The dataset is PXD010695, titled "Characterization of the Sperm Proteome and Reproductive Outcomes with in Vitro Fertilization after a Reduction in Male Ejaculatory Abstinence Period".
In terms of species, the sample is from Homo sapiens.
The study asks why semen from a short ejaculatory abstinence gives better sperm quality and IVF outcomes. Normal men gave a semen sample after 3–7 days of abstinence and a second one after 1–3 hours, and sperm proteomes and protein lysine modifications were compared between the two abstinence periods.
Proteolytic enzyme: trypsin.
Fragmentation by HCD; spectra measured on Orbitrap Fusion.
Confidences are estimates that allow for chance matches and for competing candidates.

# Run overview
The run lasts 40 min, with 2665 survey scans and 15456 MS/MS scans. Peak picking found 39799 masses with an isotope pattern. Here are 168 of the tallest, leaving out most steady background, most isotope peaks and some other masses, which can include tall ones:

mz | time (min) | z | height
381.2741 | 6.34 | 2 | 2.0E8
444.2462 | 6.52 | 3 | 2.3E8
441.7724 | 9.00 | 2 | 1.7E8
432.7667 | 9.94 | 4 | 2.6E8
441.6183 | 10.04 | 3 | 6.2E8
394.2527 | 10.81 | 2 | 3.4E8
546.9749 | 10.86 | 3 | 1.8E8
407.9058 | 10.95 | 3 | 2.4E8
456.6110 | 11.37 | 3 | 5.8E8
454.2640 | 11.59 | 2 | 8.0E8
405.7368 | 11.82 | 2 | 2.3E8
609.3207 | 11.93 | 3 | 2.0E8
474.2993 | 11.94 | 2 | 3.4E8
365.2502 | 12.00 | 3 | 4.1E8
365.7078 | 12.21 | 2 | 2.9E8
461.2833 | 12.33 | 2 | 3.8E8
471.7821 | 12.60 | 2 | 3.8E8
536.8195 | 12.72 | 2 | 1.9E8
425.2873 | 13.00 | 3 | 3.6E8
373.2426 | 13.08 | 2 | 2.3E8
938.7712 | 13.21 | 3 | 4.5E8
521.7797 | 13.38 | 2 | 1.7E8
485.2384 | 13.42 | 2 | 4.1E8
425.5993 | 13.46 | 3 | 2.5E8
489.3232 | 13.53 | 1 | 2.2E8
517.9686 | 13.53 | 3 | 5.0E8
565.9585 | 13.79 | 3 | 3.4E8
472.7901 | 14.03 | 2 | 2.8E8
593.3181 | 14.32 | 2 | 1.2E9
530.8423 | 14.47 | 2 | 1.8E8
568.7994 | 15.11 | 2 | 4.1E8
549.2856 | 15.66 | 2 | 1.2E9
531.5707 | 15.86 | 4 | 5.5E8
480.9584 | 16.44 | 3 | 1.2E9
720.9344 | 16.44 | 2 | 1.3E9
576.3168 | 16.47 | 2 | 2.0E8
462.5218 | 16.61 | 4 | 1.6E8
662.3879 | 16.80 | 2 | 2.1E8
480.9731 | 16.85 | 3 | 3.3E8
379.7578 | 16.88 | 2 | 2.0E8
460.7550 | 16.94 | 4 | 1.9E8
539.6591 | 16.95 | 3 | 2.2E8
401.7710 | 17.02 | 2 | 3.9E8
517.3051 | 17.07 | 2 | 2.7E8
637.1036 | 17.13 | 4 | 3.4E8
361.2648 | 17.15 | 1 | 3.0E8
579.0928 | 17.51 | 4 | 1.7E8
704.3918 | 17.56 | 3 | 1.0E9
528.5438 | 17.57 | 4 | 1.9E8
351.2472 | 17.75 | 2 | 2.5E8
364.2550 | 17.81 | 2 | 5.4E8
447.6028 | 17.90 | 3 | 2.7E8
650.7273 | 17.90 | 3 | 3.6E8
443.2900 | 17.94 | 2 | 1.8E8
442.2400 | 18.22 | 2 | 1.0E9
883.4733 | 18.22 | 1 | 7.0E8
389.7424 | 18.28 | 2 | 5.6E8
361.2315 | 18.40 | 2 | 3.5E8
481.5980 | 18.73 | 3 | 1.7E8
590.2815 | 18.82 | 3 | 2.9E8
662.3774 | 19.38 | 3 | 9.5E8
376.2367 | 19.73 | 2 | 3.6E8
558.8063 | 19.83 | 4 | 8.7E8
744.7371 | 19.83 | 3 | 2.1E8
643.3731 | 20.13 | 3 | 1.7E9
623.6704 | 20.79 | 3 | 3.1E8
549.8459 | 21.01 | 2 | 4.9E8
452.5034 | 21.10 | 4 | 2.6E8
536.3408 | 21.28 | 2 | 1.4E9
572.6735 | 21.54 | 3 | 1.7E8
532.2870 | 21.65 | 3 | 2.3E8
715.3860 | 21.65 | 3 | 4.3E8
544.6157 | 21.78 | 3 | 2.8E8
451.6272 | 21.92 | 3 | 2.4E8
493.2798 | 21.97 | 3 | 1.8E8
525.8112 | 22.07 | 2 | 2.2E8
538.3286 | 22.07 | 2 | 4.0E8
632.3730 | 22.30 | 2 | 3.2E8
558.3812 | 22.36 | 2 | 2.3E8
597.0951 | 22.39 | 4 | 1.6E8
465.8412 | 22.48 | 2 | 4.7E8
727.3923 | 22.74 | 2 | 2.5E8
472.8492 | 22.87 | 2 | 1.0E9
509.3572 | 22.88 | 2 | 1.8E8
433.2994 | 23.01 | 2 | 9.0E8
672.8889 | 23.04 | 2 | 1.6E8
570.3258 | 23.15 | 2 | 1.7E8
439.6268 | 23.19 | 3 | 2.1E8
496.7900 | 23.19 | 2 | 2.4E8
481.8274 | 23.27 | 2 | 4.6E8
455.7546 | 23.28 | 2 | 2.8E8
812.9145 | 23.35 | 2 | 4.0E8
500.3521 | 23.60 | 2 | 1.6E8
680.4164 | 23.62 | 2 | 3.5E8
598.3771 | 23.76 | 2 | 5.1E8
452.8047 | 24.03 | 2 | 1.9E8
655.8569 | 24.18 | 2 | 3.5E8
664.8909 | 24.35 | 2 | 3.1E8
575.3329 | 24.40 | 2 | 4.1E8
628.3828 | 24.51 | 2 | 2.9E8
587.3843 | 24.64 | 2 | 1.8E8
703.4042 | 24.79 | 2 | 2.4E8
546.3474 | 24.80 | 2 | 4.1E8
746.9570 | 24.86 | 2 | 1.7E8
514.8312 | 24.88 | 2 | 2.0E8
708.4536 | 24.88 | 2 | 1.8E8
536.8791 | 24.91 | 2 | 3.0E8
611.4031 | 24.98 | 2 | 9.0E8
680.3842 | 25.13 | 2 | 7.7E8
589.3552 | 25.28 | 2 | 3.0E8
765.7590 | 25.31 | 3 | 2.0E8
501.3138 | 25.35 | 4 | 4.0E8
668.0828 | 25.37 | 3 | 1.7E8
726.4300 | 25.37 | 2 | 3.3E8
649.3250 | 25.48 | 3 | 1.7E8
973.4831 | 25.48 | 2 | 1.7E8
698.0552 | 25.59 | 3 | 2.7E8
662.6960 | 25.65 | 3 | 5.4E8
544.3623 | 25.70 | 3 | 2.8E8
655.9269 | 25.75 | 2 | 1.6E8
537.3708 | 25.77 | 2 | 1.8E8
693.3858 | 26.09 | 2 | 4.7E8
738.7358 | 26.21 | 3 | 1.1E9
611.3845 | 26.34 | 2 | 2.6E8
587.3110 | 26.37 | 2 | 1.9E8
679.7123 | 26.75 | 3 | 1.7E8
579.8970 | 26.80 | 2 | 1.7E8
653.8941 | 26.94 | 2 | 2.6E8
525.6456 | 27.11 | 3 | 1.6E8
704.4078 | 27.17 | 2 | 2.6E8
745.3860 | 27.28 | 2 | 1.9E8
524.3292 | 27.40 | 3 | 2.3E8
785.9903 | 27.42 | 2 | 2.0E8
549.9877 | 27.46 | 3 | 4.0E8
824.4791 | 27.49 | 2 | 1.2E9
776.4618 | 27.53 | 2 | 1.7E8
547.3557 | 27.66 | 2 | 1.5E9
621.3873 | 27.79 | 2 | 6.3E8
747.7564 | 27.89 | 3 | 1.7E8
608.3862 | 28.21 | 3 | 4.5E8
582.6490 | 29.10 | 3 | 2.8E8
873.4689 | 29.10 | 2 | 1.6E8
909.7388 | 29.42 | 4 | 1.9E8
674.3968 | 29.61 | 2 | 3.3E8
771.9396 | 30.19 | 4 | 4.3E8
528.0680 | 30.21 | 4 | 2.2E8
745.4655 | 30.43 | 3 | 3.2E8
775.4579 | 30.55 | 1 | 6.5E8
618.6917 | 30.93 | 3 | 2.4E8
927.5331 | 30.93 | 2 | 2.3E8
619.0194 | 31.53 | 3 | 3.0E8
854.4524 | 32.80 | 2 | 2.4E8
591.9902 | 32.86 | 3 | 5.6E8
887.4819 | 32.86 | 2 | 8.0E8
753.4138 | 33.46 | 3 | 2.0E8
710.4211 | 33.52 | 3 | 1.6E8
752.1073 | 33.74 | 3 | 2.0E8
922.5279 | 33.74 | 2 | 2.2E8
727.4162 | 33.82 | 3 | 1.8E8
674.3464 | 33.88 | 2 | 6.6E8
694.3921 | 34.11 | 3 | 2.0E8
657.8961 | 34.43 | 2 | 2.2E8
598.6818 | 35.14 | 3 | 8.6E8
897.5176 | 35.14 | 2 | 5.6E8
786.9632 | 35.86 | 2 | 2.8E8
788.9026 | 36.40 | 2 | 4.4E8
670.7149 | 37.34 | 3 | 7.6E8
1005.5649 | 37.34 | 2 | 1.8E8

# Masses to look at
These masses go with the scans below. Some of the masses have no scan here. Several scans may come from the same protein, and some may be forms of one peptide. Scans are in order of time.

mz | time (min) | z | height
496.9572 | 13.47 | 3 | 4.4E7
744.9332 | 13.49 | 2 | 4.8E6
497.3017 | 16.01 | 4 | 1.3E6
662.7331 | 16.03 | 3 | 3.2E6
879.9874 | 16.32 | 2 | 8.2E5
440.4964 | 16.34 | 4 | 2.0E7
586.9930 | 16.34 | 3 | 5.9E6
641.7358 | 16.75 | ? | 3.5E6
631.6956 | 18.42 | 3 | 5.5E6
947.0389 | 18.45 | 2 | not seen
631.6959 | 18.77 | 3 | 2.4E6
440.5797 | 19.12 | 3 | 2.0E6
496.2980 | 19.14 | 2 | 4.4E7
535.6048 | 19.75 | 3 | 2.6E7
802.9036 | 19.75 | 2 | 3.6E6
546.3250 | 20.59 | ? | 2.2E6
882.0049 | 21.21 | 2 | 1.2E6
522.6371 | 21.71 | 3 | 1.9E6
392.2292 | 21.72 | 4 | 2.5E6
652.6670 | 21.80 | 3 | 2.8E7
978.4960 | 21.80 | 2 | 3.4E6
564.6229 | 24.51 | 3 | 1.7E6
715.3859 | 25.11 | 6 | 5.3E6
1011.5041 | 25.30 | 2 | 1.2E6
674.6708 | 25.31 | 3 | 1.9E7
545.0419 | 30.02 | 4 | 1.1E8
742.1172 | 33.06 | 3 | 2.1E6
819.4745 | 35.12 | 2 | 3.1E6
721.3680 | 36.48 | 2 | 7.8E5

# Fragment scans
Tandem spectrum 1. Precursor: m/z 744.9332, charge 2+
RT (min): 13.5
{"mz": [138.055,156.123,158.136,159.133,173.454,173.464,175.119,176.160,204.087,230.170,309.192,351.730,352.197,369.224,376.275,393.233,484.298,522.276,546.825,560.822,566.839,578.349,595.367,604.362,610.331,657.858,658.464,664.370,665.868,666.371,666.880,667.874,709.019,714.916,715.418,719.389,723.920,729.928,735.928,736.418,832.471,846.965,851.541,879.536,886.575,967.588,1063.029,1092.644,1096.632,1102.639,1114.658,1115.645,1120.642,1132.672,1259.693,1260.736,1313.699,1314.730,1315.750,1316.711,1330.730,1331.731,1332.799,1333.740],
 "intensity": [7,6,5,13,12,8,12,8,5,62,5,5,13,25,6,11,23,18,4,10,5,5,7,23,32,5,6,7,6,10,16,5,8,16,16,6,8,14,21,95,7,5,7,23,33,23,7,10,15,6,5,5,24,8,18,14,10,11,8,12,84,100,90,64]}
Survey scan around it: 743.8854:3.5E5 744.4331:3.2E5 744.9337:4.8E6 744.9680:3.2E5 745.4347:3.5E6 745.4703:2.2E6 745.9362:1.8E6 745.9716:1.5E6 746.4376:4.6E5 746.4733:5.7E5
Assigned peaks: {"175.119": "y1", "369.224": "y3", "610.331": "y6", "967.588": "y7", "484.298": "y7^2+", "1096.632": "y8", "393.233": "b1", "522.276": "b2", "879.536": "b3", "1120.642": "b6", "560.822": "b6^2+", "352.197": "y3-NH3", "1102.639": "b6-H2O", "851.541": "a3", "1092.644": "a6", "735.928": "precursor-H2O^2+", "736.418": "precursor-NH3^2+", "230.170": "intact tag"}
Putative IDs:
- (+229.16)-YEK(+229.16)PGSPPR (99%)
From: Fibronectin (FN1, P02751)
Likely co-fragmented peptide: (+229.16)-AK(+229.16)LDNNK(+229.16), charge 2, m/z 745.47; its peaks: y1 376.275, y3 604.362, b2 658.464, y4 719.389, y5 832.471, b4 886.575, b6 1114.658

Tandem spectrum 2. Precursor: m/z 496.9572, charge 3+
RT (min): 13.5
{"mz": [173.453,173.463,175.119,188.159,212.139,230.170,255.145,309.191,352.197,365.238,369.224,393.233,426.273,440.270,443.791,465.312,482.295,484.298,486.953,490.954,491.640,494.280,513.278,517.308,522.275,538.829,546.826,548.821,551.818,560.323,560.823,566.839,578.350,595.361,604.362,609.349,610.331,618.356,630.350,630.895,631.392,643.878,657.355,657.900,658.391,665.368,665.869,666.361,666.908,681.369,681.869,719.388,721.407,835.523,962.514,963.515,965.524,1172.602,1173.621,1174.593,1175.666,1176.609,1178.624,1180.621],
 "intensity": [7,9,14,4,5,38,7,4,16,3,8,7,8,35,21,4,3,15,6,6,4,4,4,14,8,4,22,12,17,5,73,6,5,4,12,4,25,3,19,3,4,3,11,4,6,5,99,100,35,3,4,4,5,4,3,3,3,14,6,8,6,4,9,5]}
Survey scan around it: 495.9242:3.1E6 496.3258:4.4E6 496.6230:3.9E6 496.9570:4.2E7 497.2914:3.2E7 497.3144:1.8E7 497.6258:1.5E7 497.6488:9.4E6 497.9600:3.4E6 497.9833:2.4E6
The same neutral mass as scan 1, in a different charge state and at about the same time. Recurring here: scan 1's b1, b2, b6^2+, y1, y3, y6 and y7^2+.
Assigned peaks: {"175.119": "y1", "369.224": "y3", "513.278": "y5", "610.331": "y6", "484.298": "y7^2+", "548.821": "y8^2+", "393.233": "b1", "522.275": "b2", "440.270": "b3^2+", "517.308": "b5^2+", "560.823": "b6^2+", "609.349": "b7^2+", "255.145": "y2-NH3", "352.197": "y3-NH3", "551.818": "b6-H2O^2+", "365.238": "a1", "494.280": "a2", "490.954": "precursor-H2O^3+", "230.170": "intact tag"}
Putative IDs:
- (+229.16)-YEK(+229.16)PGSPPR (99%)
From: Fibronectin (FN1, P02751)

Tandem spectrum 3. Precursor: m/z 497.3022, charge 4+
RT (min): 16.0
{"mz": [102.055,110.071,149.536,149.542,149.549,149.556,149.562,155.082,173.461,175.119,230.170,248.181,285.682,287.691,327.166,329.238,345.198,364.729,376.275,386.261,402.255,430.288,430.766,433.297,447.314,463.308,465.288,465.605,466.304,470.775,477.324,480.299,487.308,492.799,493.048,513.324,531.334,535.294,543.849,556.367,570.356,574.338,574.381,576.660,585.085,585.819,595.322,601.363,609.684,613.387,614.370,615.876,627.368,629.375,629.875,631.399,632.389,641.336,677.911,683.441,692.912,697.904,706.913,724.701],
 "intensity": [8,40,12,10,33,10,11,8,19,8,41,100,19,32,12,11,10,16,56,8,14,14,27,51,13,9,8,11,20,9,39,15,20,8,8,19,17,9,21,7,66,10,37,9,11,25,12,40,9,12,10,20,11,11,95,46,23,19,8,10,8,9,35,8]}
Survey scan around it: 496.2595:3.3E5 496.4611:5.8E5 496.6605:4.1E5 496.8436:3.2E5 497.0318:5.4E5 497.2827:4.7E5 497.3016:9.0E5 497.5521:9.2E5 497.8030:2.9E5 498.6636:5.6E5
Assigned peaks: {"376.275": "y1", "477.324": "y2", "574.381": "y3", "287.691": "y3^2+", "631.399": "y4", "364.729": "y5^2+", "677.911": "y9^2+", "329.238": "b1", "430.288": "b2", "531.334": "b3", "543.849": "b6^2+", "601.363": "b7^2+", "629.875": "b8^2+", "706.913": "b10^2+", "556.367": "y3-H2O", "613.387": "y4-H2O", "513.324": "b3-H2O", "614.370": "b4-H2O", "697.904": "b10-H2O^2+", "492.799": "precursor-H2O^4+", "493.048": "precursor-NH3^4+", "155.082": "internal GP", "627.368": "internal PK(+229.16)N(+0.98)G", "230.170": "intact tag"}
Putative IDs:
- (+229.16)-VTTTPK(+229.16)N(+0.98)GPGPTK(+229.16) (99%)
From: Fibronectin (FN1, P02751)

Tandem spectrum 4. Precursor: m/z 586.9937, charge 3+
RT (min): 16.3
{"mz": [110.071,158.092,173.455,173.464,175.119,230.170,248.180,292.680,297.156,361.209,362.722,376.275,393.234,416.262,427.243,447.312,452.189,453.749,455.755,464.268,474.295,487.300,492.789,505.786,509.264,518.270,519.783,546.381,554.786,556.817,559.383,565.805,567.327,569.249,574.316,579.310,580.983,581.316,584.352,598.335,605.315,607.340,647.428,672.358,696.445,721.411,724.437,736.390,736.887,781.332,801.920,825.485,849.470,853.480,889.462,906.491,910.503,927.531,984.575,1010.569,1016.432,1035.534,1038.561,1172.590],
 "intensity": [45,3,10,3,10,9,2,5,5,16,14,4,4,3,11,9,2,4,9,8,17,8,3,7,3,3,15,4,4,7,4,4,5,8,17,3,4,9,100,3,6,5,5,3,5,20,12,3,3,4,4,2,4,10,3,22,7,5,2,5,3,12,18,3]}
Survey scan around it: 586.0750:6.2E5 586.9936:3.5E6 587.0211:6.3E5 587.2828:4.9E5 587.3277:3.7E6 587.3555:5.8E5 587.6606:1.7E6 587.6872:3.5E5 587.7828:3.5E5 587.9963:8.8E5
Assigned peaks: {"175.119": "y1", "416.262": "y3", "487.300": "y4", "584.352": "y5", "292.680": "y5^2+", "721.411": "y6", "849.470": "y7", "906.491": "y8", "453.749": "y8^2+", "1035.534": "y9", "518.270": "y9^2+", "1172.590": "y10", "361.209": "b1", "474.295": "b2", "724.437": "b4", "362.722": "b4^2+", "853.480": "b5", "427.243": "b5^2+", "910.503": "b6", "455.755": "b6^2+", "1038.561": "b7", "519.783": "b7^2+", "672.358": "b10^2+", "736.390": "b11^2+", "158.092": "y1-NH3", "567.327": "y5-NH3", "889.462": "y8-NH3", "509.264": "y9-H2O^2+", "579.310": "b8-H2O^2+", "559.383": "a3", "696.445": "a4", "825.485": "a5", "1010.569": "a7", "581.316": "precursor-NH3^3+", "297.156": "internal PAQ", "452.189": "internal HEGQ", "110.071": "immonium H", "230.170": "intact tag", "736.887": "b11^2+ 13C"}
Putative IDs:
- (+229.16)-MLLHEGQHPAQLR (99%)
From: Pyrroline-5-carboxylate reductase 3 (PYCR3, Q53H96)

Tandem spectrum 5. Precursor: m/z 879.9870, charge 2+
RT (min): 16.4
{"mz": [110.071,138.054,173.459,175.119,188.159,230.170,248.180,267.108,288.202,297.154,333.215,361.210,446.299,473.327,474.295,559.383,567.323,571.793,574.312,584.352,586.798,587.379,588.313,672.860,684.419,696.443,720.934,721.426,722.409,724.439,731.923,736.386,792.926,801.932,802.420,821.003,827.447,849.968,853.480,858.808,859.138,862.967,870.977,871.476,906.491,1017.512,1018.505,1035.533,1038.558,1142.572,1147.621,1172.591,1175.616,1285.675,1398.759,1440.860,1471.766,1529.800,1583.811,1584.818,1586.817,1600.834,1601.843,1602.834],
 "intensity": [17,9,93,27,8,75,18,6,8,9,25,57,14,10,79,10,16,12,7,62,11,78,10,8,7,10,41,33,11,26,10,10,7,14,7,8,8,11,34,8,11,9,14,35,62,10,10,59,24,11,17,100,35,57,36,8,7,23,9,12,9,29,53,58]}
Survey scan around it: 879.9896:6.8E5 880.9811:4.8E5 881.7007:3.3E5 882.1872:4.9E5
Same neutral mass as scan 4, in a different charge state and at about the same time. The peaks in common include scan 4's b5, b7, b11^2+, y1, y5, y8, y9 and y10.
Assigned peaks: {"175.119": "y1", "288.202": "y2", "584.352": "y5", "906.491": "y8", "1035.533": "y9", "1172.591": "y10", "586.798": "y10^2+", "1285.675": "y11", "1398.759": "y12", "361.210": "b1", "474.295": "b2", "587.379": "b3", "724.439": "b4", "853.480": "b5", "1038.558": "b7", "1175.616": "b8", "588.313": "b8^2+", "1471.766": "b11", "736.386": "b11^2+", "792.926": "b12^2+", "567.323": "y5-NH3", "1017.512": "y9-H2O", "1018.505": "y9-NH3", "333.215": "a1", "446.299": "a2", "559.383": "a3", "696.443": "a4", "1147.621": "a8", "870.977": "precursor-H2O^2+", "871.476": "precursor-NH3^2+", "267.108": "internal HE", "297.154": "internal PAQ", "110.071": "immonium H", "230.170": "intact tag"}
Putative IDs:
- (+229.16)-MLLHEGQHPAQLR (99%)
From: Pyrroline-5-carboxylate reductase 3 (PYCR3, Q53H96)

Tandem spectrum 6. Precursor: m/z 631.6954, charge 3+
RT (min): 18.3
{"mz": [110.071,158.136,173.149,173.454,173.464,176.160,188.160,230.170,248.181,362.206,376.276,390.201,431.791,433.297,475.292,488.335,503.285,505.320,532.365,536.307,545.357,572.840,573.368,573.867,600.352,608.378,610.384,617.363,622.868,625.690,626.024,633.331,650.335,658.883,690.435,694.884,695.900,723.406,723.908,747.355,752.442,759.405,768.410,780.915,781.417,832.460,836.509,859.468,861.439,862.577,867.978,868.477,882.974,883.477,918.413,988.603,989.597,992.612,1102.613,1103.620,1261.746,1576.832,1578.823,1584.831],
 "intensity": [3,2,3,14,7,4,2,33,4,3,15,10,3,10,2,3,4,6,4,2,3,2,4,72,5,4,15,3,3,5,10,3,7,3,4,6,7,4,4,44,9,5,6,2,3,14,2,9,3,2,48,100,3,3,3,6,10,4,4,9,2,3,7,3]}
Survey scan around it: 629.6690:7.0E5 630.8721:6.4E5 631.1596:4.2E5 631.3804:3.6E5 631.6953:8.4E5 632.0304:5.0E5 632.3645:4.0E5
Assigned peaks: {"376.276": "y1", "505.320": "y2", "862.577": "y3", "431.791": "y3^2+", "488.335": "y4^2+", "545.357": "y5^2+", "573.867": "y6^2+", "1261.746": "y7", "695.900": "y8^2+", "752.442": "y9^2+", "390.201": "b1", "503.285": "b2", "747.355": "b4", "918.413": "b6", "694.884": "b8^2+", "759.405": "b9^2+", "622.868": "y7-NH3^2+", "362.206": "a1", "475.292": "a2", "625.690": "precursor-H2O^3+", "626.024": "precursor-NH3^3+", "230.170": "intact tag"}
Putative IDs:
- (+229.16)-C(+57.02)LEN(+0.98)GNLK(+229.16)EK(+229.16) (99%)
From: Dehydrogenase/reductase SDR family member 7 (DHRS7, Q9Y394)

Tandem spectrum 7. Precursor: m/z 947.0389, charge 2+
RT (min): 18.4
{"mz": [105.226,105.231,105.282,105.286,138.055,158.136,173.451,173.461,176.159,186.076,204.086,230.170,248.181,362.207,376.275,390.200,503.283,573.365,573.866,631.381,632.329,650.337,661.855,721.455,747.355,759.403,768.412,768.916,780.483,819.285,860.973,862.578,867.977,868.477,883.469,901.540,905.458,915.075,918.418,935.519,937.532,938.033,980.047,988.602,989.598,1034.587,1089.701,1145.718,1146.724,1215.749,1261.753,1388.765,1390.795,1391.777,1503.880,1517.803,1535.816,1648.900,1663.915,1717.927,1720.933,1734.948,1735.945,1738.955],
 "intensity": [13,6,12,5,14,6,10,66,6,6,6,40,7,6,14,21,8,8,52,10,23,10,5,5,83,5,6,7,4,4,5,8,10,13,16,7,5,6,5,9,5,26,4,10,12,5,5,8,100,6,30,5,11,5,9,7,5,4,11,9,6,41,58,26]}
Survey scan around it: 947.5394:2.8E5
The same neutral mass as scan 6, in a different charge state and at about the same time. The peaks in common include that scan's b2, b4, b6, b9^2+, y1, y3, y6^2+ and y7.
Assigned peaks: {"376.275": "y1", "862.578": "y3", "1089.701": "y5", "1146.724": "y6", "573.866": "y6^2+", "1261.753": "y7", "631.381": "y7^2+", "1390.795": "y8", "1503.880": "y9", "390.200": "b1", "503.283": "b2", "632.329": "b3", "747.355": "b4", "918.418": "b6", "1388.765": "b8", "1517.803": "b9", "759.403": "b9^2+", "362.207": "a1", "938.033": "precursor-H2O^2+", "230.170": "intact tag"}
Putative IDs:
- (+229.16)-C(+57.02)LEN(+0.98)GNLK(+229.16)EK(+229.16) (99%)
From: Dehydrogenase/reductase SDR family member 7 (DHRS7, Q9Y394)

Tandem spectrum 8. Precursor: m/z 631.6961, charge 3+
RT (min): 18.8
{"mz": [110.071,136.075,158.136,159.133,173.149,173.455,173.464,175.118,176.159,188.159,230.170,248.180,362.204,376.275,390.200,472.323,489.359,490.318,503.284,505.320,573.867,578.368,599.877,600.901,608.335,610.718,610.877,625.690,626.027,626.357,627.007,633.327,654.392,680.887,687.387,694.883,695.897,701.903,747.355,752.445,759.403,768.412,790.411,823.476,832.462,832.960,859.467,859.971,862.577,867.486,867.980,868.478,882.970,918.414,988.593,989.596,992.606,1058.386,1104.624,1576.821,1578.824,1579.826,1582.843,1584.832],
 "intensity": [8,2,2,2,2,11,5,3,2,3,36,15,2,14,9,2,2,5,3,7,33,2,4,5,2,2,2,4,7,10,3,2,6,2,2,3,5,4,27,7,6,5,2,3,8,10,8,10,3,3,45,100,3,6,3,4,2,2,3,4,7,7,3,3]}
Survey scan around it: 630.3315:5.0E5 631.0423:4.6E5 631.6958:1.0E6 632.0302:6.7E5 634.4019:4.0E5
The same precursor as scan 6. Shared peaks include that scan's b8^2+, b9^2+, y1, y2, y3, y6^2+, y8^2+ and y9^2+.
Assigned peaks: {"376.275": "y1", "505.320": "y2", "862.577": "y3", "573.867": "y6^2+", "695.897": "y8^2+", "752.445": "y9^2+", "390.200": "b1", "503.284": "b2", "747.355": "b4", "918.414": "b6", "694.883": "b8^2+", "759.403": "b9^2+", "687.387": "y8-NH3^2+", "362.204": "a1", "625.690": "precursor-H2O^3+", "626.027": "precursor-NH3^3+", "230.170": "intact tag", "626.357": "precursor-NH3^3+ 13C"}
Putative IDs:
- (+229.16)-C(+57.02)LEN(+0.98)GNLK(+229.16)EK(+229.16) (99%)
From: Dehydrogenase/reductase SDR family member 7 (DHRS7, Q9Y394)

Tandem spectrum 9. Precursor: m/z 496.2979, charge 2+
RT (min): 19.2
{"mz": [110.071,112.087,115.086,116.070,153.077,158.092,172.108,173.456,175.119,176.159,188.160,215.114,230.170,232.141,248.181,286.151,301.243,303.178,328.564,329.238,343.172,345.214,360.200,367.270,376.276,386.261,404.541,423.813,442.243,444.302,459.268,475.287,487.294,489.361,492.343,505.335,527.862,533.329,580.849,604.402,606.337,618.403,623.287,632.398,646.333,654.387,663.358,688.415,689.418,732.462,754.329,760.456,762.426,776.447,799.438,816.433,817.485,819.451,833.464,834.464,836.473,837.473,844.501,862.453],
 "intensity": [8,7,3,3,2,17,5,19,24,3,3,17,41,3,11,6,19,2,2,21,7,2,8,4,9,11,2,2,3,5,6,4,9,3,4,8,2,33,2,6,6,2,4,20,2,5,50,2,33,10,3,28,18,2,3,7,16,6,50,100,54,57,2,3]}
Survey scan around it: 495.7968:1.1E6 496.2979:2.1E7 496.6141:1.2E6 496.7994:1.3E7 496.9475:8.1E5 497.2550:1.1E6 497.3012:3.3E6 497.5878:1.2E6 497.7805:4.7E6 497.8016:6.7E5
Assigned peaks: {"175.119": "y1", "232.141": "y2", "303.178": "y3", "360.200": "y4", "459.268": "y5", "606.337": "y6", "663.358": "y7", "329.238": "b1", "386.261": "b2", "533.329": "b3", "632.398": "b4", "689.418": "b5", "760.456": "b6", "817.485": "b7", "158.092": "y1-NH3", "215.114": "y2-NH3", "286.151": "y3-NH3", "343.172": "y4-NH3", "442.243": "y5-NH3", "646.333": "y7-NH3", "301.243": "a1", "505.335": "a3", "604.402": "a4", "732.462": "a6", "487.294": "precursor-H2O^2+", "112.087": "immonium R-NH3", "230.170": "intact tag"}
Putative IDs:
- (+229.16)-VGFVGAGR (99%)
From: Pyrroline-5-carboxylate reductase 3 (PYCR3, Q53H96)

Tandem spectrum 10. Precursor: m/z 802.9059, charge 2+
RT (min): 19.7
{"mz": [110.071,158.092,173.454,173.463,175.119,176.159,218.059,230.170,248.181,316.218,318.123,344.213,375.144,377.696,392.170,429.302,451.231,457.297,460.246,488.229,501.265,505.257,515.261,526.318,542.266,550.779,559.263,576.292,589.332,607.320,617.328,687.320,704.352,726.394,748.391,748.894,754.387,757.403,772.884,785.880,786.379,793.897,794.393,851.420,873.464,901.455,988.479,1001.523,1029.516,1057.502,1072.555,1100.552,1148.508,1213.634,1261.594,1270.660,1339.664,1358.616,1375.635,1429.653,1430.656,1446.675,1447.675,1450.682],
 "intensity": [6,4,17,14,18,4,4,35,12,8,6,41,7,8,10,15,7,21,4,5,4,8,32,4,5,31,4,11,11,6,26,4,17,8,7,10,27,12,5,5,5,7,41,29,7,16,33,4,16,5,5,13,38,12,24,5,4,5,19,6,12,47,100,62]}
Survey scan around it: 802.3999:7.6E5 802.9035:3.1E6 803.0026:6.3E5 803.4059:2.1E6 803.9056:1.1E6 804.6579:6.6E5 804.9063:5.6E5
Assigned peaks: {"175.119": "y1", "392.170": "y3", "505.257": "y4", "576.292": "y5", "704.352": "y6", "851.420": "y7", "988.479": "y8", "1148.508": "y9", "1261.594": "y10", "344.213": "b1", "457.297": "b2", "617.328": "b3", "754.387": "b4", "901.455": "b5", "451.231": "b5^2+", "1029.516": "b6", "515.261": "b6^2+", "1100.552": "b7", "550.779": "b7^2+", "1213.634": "b8", "607.320": "b8^2+", "1270.660": "b9", "158.092": "y1-NH3", "318.123": "y2-NH3", "375.144": "y3-NH3", "488.229": "y4-NH3", "559.263": "y5-NH3", "687.320": "y6-NH3", "542.266": "b7-NH3^2+", "316.218": "a1", "429.302": "a2", "589.332": "a3", "726.394": "a4", "873.464": "a5", "1001.523": "a6", "1072.555": "a7", "793.897": "precursor-H2O^2+", "794.393": "precursor-NH3^2+", "218.059": "internal GC(+57.02)", "110.071": "immonium H", "230.170": "intact tag"}
Putative IDs:
- (+229.16)-NLC(+57.02)HFQALGC(+57.02)R (99%)
From: Pyrroline-5-carboxylate reductase 3 (PYCR3, Q53H96)

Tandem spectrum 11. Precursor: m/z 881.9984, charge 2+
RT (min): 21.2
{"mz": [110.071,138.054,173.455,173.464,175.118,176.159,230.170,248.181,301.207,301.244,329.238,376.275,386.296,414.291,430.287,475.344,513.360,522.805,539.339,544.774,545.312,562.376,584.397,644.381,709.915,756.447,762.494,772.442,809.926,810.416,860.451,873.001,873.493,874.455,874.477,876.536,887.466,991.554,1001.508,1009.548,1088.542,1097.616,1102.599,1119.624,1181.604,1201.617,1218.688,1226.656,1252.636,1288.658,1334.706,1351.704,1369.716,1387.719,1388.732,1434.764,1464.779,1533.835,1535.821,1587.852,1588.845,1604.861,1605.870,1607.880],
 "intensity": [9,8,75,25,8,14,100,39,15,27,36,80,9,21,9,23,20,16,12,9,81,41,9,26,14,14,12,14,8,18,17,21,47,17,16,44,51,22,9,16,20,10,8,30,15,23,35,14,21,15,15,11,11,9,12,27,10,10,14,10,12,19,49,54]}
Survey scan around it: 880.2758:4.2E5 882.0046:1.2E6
Assigned peaks: {"376.275": "y1", "475.344": "y2", "562.376": "y3", "762.494": "y5", "876.536": "y6", "991.554": "y7", "1119.624": "y8", "1218.688": "y9", "1434.764": "y11", "329.238": "b1", "430.287": "b2", "545.312": "b3", "644.381": "b4", "772.442": "b5", "887.466": "b6", "1001.508": "b7", "1088.542": "b8", "1201.617": "b9", "1288.658": "b10", "1387.719": "b11", "1102.599": "y8-NH3", "1369.716": "b11-H2O", "301.244": "a1", "873.001": "precursor-H2O^2+", "873.493": "precursor-NH3^2+", "230.170": "intact tag", "1388.732": "b11 13C"}
Putative IDs:
- (+229.16)-VTDVQDNSISVK(+229.16) (99%)
From: Fibronectin (FN1, P02751)

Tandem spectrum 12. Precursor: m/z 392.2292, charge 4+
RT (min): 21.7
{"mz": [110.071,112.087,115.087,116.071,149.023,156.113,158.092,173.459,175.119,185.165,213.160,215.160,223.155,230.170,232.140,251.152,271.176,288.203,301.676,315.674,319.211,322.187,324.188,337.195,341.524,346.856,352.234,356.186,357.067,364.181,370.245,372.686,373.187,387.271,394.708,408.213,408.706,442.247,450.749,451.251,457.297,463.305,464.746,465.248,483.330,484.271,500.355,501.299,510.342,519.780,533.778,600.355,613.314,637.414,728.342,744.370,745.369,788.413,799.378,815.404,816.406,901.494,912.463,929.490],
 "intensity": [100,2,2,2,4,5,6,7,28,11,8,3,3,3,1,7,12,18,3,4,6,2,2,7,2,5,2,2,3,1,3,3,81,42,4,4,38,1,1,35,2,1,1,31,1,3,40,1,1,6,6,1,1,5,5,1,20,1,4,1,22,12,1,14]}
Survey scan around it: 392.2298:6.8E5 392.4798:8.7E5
Assigned peaks: {"175.119": "y1", "288.203": "y2", "387.271": "y3", "500.355": "y4", "637.414": "y5", "319.211": "y5^2+", "501.299": "b2", "251.152": "b2^2+", "315.674": "b3^2+", "745.369": "b4", "373.187": "b4^2+", "816.406": "b5", "408.706": "b5^2+", "929.490": "b6", "465.248": "b6^2+", "533.778": "b7^2+", "356.186": "b7^3+", "158.092": "y1-NH3", "271.176": "y2-NH3", "370.245": "y3-NH3", "483.330": "y4-NH3", "484.271": "b2-NH3", "613.314": "b3-NH3", "728.342": "b4-NH3", "364.181": "b4-H2O^2+", "799.378": "b5-NH3", "912.463": "b6-NH3", "788.413": "a5", "901.494": "a6", "185.165": "internal LV-CO", "213.160": "internal LV", "322.187": "internal ALH", "463.305": "internal LHLV", "110.071": "immonium H", "112.087": "immonium R-NH3", "230.170": "intact tag"}
Putative IDs:
- (+229.16)-RDEDALHLVLR (99%)
From: Sialidase-3 (NEU3, Q9UQ49)

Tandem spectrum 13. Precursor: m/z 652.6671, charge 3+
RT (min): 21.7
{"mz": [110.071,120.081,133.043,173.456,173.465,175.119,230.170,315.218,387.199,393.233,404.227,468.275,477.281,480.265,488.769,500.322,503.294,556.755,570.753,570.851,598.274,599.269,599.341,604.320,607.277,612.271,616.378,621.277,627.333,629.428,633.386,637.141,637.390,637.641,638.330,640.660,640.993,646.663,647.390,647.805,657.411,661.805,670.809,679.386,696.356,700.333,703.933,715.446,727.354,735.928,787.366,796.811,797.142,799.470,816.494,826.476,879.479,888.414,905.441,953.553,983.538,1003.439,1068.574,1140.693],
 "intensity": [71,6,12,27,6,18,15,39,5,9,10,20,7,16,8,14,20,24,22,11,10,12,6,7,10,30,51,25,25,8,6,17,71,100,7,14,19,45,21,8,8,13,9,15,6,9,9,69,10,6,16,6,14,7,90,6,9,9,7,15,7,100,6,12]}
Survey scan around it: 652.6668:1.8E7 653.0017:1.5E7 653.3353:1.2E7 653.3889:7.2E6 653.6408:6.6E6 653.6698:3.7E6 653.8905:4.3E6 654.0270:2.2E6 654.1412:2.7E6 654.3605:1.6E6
Assigned peaks: {"175.119": "y1", "404.227": "y3", "503.294": "y4", "616.378": "y5", "715.446": "y6", "816.494": "y7", "953.553": "y8", "477.281": "y8^2+", "1068.574": "y9", "393.233": "b1", "480.265": "b2", "627.333": "b3", "787.366": "b4", "888.414": "b5", "1003.439": "b6", "570.753": "b7^2+", "621.277": "b8^2+", "670.809": "b9^2+", "727.354": "b10^2+", "387.199": "y3-NH3", "799.470": "y7-NH3", "468.275": "y8-H2O^2+", "612.271": "b8-H2O^2+", "661.805": "b9-H2O^2+", "599.341": "a3", "646.663": "precursor-H2O^3+", "110.071": "immonium H", "120.081": "immonium F", "133.043": "immonium C(cam)", "230.170": "intact tag"}
Putative IDs:
- (+229.16)-YSFC(+57.02)TDHTVLVQTR (99%)
From: Fibronectin (FN1, P02751)

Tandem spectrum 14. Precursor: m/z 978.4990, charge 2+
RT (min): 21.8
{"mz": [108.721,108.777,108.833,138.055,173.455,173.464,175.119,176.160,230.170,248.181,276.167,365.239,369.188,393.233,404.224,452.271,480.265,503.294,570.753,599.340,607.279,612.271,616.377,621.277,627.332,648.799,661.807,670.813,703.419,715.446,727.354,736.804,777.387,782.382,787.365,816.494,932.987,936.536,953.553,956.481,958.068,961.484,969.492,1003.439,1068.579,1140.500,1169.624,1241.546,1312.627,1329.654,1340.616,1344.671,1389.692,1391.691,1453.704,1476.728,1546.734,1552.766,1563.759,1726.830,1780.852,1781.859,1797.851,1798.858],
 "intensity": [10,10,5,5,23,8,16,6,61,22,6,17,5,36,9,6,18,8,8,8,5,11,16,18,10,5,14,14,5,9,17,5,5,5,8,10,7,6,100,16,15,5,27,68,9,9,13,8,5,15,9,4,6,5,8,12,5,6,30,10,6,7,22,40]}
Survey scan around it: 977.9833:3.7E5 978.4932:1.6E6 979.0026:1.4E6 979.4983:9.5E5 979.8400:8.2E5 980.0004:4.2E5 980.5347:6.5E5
Same neutral mass as scan 13, in a different charge state and at about the same time. Recurring here: that scan's y1, y3, y4, y5, y6, y7, y8 and y9.
Assigned peaks: {"175.119": "y1", "276.167": "y2", "404.224": "y3", "503.294": "y4", "616.377": "y5", "715.446": "y6", "816.494": "y7", "953.553": "y8", "1068.579": "y9", "1169.624": "y10", "1329.654": "y11", "1476.728": "y12", "1563.759": "y13", "782.382": "y13^2+", "393.233": "b1", "480.265": "b2", "627.332": "b3", "787.365": "b4", "1003.439": "b6", "1140.500": "b7", "570.753": "b7^2+", "1241.546": "b8", "621.277": "b8^2+", "1340.616": "b9", "670.813": "b9^2+", "1453.704": "b10", "727.354": "b10^2+", "1552.766": "b11", "1781.859": "b13", "1312.627": "y11-NH3", "1546.734": "y13-NH3", "612.271": "b8-H2O^2+", "661.807": "b9-H2O^2+", "365.239": "a1", "452.271": "a2", "599.340": "a3", "969.492": "precursor-H2O^2+", "230.170": "intact tag"}
Putative IDs:
- (+229.16)-YSFC(+57.02)TDHTVLVQTR (99%)
From: Fibronectin (FN1, P02751)

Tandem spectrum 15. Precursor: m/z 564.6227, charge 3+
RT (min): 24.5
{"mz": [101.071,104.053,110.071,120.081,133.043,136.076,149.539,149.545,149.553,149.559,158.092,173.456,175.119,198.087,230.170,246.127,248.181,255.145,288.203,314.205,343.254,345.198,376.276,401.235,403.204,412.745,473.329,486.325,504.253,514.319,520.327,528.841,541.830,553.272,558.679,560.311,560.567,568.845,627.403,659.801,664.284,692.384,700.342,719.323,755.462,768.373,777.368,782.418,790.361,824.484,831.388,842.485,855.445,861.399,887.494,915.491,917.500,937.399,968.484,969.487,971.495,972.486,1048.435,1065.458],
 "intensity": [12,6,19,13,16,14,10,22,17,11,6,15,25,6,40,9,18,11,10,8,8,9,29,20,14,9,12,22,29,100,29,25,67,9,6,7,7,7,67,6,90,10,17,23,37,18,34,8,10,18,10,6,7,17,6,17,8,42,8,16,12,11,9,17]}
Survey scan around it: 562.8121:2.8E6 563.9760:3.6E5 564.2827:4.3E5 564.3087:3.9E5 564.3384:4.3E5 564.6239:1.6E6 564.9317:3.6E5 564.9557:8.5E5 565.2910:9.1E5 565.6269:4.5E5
Assigned peaks: {"175.119": "y1", "403.204": "y4", "504.253": "y5", "664.284": "y6", "777.368": "y7", "937.399": "y8", "1065.458": "y9", "401.235": "b2", "514.319": "b3", "627.403": "b4", "755.462": "b5", "915.491": "b6", "158.092": "y1-NH3", "1048.435": "y9-NH3", "486.325": "a3", "887.494": "a6", "101.071": "immonium Q", "133.043": "immonium C(cam)", "230.170": "intact tag"}
Putative IDs:
- (+229.16)-GNLLQC(+57.02)IC(+57.02)TGNGR (99%)
From: Fibronectin (FN1, P02751)
Likely co-fragmented peptide: (+229.16)-EMNDAAMFYTNR, charge 3, m/z 564.60; its peaks: y4 553.272, y5 700.342, b4 719.323, b5 790.361, y6 831.388, b6 861.399

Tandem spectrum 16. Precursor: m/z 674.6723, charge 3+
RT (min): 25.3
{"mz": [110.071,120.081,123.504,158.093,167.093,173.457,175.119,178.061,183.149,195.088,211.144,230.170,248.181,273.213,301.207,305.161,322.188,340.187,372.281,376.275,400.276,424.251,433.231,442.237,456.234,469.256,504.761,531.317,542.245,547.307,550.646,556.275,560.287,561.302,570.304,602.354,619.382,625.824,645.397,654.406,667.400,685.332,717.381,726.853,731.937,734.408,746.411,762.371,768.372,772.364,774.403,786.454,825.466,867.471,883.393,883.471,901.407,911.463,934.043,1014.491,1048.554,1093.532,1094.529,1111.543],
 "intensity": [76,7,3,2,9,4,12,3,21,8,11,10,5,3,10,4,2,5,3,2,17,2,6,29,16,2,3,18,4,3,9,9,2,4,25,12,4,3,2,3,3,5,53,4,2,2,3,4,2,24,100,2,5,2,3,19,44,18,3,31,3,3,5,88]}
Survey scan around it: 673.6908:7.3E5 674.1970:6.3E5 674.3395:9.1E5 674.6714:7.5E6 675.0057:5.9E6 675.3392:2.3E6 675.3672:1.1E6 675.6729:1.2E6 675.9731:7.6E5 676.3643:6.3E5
Assigned peaks: {"175.119": "y1", "322.188": "y2", "469.256": "y3", "570.304": "y4", "685.332": "y5", "772.364": "y6", "901.407": "y7", "1014.491": "y8", "1111.543": "y9", "556.275": "y9^2+", "301.207": "b1", "400.276": "b2", "531.317": "b3", "602.354": "b4", "717.381": "b5", "774.403": "b6", "911.463": "b7", "456.234": "b7^2+", "504.761": "b8^2+", "561.302": "b9^2+", "625.824": "b10^2+", "726.853": "b12^2+", "158.093": "y1-NH3", "305.161": "y2-NH3", "883.393": "y7-H2O", "1093.532": "y9-H2O", "768.372": "b13-H2O^2+", "273.213": "a1", "372.281": "a2", "746.411": "a6", "883.471": "a7", "167.093": "internal GH-CO", "183.149": "internal PL-CO", "195.088": "internal GH", "211.144": "internal PL", "340.187": "internal PLE", "542.245": "internal PLESD", "110.071": "immonium H", "120.081": "immonium F", "230.170": "intact tag"}
Putative IDs:
- (+229.16)-AVMADGHPLESDTFFR (99%)
From: Fascin-3 (FSCN3, Q9NQT6)

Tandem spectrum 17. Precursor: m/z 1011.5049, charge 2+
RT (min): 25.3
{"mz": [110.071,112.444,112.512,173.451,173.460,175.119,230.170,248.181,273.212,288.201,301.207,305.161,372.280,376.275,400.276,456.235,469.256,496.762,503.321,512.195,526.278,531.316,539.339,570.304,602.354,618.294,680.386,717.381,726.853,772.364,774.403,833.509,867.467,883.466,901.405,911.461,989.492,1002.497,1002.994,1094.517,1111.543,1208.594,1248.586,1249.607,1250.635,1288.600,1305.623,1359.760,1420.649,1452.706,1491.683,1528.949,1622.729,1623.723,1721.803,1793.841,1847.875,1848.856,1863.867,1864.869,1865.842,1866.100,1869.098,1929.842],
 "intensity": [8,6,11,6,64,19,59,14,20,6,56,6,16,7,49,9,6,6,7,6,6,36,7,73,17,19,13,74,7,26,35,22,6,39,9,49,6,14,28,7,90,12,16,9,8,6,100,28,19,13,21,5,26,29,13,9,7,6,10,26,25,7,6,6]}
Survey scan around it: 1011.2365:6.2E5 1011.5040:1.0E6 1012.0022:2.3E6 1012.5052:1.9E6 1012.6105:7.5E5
The same neutral mass as scan 16, at another charge and at about the same time. Shared peaks include scan 16's b7, b12^2+, y1, y3, y4, y6, y7 and y9.
Assigned peaks: {"175.119": "y1", "469.256": "y3", "570.304": "y4", "772.364": "y6", "901.405": "y7", "1111.543": "y9", "1305.623": "y11", "1420.649": "y12", "1491.683": "y13", "1622.729": "y14", "1721.803": "y15", "301.207": "b1", "400.276": "b2", "531.316": "b3", "602.354": "b4", "717.381": "b5", "774.403": "b6", "911.461": "b7", "1250.635": "b10", "1452.706": "b12", "726.853": "b12^2+", "1847.875": "b15", "305.161": "y2-NH3", "1094.517": "y9-NH3", "1288.600": "y11-NH3", "273.212": "a1", "372.280": "a2", "503.321": "a3", "883.466": "a7", "1002.497": "precursor-H2O^2+", "1002.994": "precursor-NH3^2+", "110.071": "immonium H", "230.170": "intact tag", "1623.723": "y14 13C"}
Putative IDs:
- (+229.16)-AVMADGHPLESDTFFR (99%)
From: Fascin-3 (FSCN3, Q9NQT6)

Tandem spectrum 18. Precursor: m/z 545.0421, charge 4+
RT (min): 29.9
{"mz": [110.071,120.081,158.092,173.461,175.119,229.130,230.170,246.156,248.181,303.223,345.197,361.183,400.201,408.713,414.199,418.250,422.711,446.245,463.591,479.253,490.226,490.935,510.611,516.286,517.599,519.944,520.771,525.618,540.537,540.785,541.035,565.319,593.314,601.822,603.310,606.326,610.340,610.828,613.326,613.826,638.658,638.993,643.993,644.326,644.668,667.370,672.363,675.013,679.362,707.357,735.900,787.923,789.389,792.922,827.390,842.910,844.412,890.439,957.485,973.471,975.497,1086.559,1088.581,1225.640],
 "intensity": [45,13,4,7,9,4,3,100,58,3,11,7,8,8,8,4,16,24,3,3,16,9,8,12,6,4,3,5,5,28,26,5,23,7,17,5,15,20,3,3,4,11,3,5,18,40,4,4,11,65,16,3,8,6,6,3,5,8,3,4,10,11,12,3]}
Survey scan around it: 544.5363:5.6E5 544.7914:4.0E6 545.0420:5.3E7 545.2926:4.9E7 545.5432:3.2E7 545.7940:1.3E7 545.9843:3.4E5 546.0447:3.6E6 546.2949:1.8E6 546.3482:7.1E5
Assigned peaks: none made
Putative IDs: none found

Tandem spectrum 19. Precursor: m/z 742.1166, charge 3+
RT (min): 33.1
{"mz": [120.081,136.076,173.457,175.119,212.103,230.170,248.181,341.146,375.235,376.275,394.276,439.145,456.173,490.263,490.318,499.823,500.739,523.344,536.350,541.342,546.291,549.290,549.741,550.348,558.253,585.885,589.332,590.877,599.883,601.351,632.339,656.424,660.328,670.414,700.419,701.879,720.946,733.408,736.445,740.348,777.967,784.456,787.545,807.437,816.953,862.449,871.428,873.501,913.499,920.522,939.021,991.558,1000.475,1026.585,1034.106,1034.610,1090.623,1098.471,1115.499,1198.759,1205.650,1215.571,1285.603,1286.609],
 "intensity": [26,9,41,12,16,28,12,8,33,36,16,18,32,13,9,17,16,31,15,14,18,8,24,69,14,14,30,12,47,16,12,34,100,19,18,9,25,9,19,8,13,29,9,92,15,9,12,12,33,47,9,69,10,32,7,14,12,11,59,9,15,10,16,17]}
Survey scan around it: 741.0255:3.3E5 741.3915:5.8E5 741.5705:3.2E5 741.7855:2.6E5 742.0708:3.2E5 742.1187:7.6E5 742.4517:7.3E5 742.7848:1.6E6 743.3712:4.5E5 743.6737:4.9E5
Assigned peaks: {"376.275": "y1", "523.344": "y2", "670.414": "y3", "784.456": "y4", "913.499": "y5", "1026.585": "y6", "787.545": "b3", "394.276": "b3^2+", "499.823": "b5^2+", "550.348": "b6^2+", "1198.759": "b7", "599.883": "b7^2+", "656.424": "b8^2+", "720.946": "b9^2+", "777.967": "b10^2+", "541.342": "b6-H2O^2+", "590.877": "b7-H2O^2+", "736.445": "precursor-NH3^3+", "120.081": "immonium F", "230.170": "intact tag"}
Putative IDs:
- (+229.16)-K(+229.16)VTPNTVLENFFK(+229.16) (99%)
From: Ceramide synthase 3 (CERS3, Q8IU89)

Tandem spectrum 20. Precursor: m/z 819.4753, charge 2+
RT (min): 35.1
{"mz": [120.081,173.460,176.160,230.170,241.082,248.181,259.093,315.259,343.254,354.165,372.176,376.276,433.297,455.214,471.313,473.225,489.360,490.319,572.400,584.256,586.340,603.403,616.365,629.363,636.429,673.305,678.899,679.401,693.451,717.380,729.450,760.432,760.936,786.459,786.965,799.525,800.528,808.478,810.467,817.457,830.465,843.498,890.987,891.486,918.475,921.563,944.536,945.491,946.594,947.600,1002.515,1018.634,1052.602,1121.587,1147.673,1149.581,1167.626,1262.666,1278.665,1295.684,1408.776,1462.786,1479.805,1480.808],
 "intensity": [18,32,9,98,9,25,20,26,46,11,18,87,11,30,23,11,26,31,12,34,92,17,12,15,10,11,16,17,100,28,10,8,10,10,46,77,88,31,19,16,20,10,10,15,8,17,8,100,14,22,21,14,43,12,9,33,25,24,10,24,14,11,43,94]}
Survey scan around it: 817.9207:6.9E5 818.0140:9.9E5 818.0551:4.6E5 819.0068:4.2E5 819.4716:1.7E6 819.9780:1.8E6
Assigned peaks: {"376.276": "y1", "489.360": "y2", "636.429": "y3", "693.451": "y4", "808.478": "y5", "921.563": "y6", "1052.602": "y7", "1167.626": "y8", "1295.684": "y9", "343.254": "b1", "471.313": "b2", "586.340": "b3", "717.380": "b4", "830.465": "b5", "945.491": "b6", "1002.515": "b7", "1149.581": "b8", "1262.666": "b9", "1278.665": "y9-NH3", "315.259": "a1", "1121.587": "a8", "810.467": "precursor-H2O^2+", "120.081": "immonium F", "230.170": "intact tag"}
Putative IDs:
- (+229.16)-LQDMLDGFIK(+229.16) (90%)
From: Eukaryotic translation initiation factor 5 (EIF5, P55010)

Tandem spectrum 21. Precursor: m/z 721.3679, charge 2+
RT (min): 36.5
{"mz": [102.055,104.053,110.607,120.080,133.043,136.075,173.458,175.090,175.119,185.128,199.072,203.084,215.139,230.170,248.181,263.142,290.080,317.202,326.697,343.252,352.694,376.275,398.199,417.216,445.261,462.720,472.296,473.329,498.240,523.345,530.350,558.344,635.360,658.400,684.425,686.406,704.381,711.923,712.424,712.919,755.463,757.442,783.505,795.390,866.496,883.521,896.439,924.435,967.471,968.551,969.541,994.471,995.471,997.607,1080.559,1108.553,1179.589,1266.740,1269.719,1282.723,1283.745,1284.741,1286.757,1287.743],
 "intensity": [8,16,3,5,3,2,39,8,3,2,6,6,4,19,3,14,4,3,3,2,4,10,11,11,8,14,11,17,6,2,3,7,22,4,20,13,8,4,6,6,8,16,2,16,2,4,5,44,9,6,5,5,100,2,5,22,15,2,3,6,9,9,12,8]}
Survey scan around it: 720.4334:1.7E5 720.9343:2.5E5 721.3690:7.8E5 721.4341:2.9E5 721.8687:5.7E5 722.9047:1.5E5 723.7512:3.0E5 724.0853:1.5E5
Assigned peaks: {"263.142": "y2", "343.252": "b1", "472.296": "b2", "635.360": "b3", "795.390": "b4", "924.435": "b5", "995.471": "b6", "1108.553": "b7", "1179.589": "b8", "896.439": "a5", "967.471": "a6", "1080.559": "a7", "175.090": "internal AM-CO", "185.128": "internal AL", "203.084": "internal AM", "290.080": "internal C(+57.02)E", "102.055": "immonium E", "104.053": "immonium M", "133.043": "immonium C(cam)", "136.075": "immonium Y", "230.170": "intact tag"}
Putative IDs:
- (+229.16)-LEYC(+57.02)EALAML (99%)
From: Aspartate--tRNA ligase, cytoplasmic (DARS1, P14868)

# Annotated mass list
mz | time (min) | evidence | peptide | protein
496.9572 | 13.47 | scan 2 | (+229.16)-YEK(+229.16)PGSPPR | FN1
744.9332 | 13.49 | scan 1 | (+229.16)-YEK(+229.16)PGSPPR | FN1
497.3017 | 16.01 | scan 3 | (+229.16)-VTTTPK(+229.16)N(+0.98)GPGPTK(+229.16) | FN1
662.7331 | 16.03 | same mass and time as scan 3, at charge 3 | (+229.16)-VTTTPK(+229.16)N(+0.98)GPGPTK(+229.16) | FN1
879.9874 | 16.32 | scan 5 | (+229.16)-MLLHEGQHPAQLR | PYCR3
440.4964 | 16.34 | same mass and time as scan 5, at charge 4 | (+229.16)-MLLHEGQHPAQLR | PYCR3
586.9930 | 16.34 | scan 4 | (+229.16)-MLLHEGQHPAQLR | PYCR3
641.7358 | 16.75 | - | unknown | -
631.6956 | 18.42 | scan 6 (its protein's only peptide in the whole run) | (+229.16)-C(+57.02)LEN(+0.98)GNLK(+229.16)EK(+229.16) | DHRS7 (rests on one peptide)
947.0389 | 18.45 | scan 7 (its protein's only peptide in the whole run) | (+229.16)-C(+57.02)LEN(+0.98)GNLK(+229.16)EK(+229.16) | DHRS7 (rests on one peptide)
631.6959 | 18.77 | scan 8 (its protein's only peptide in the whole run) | (+229.16)-C(+57.02)LEN(+0.98)GNLK(+229.16)EK(+229.16) | DHRS7 (rests on one peptide)
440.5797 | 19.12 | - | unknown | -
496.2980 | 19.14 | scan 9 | (+229.16)-VGFVGAGR | PYCR3
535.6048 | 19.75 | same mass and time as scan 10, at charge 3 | (+229.16)-NLC(+57.02)HFQALGC(+57.02)R | PYCR3
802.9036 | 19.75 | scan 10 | (+229.16)-NLC(+57.02)HFQALGC(+57.02)R | PYCR3
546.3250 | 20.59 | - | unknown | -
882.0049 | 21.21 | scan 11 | (+229.16)-VTDVQDNSISVK(+229.16) | FN1
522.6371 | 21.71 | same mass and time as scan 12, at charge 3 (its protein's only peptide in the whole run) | (+229.16)-RDEDALHLVLR | NEU3 (rests on one peptide)
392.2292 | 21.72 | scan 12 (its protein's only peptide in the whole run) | (+229.16)-RDEDALHLVLR | NEU3 (rests on one peptide)
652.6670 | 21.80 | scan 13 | (+229.16)-YSFC(+57.02)TDHTVLVQTR | FN1
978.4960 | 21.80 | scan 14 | (+229.16)-YSFC(+57.02)TDHTVLVQTR | FN1
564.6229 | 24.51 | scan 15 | (+229.16)-GNLLQC(+57.02)IC(+57.02)TGNGR | FN1
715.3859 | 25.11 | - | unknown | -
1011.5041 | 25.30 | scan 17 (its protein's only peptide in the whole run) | (+229.16)-AVMADGHPLESDTFFR | FSCN3 (rests on one peptide)
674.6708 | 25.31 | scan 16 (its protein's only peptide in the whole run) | (+229.16)-AVMADGHPLESDTFFR | FSCN3 (rests on one peptide)
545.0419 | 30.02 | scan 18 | unknown | -
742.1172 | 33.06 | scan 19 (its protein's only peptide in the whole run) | (+229.16)-K(+229.16)VTPNTVLENFFK(+229.16) | CERS3 (rests on one peptide)
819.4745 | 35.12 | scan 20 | (+229.16)-LQDMLDGFIK(+229.16) | EIF5
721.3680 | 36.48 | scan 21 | (+229.16)-LEYC(+57.02)EALAML | DARS1

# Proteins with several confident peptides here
- Scans 1, 2, 3, 11, 13, 14 and 15: 5 peptides of Fibronectin (FN1, P02751). These scans cover residues 253-265, 398-411, 1641-1652, 1665-1677 and 2028-2036 of its 2477 residues.
- Scans 4, 5, 9 and 10: 3 peptides of Pyrroline-5-carboxylate reductase 3 (PYCR3, Q53H96). These scans cover residues 11-18, 47-57 and 219-231 of its 274 residues.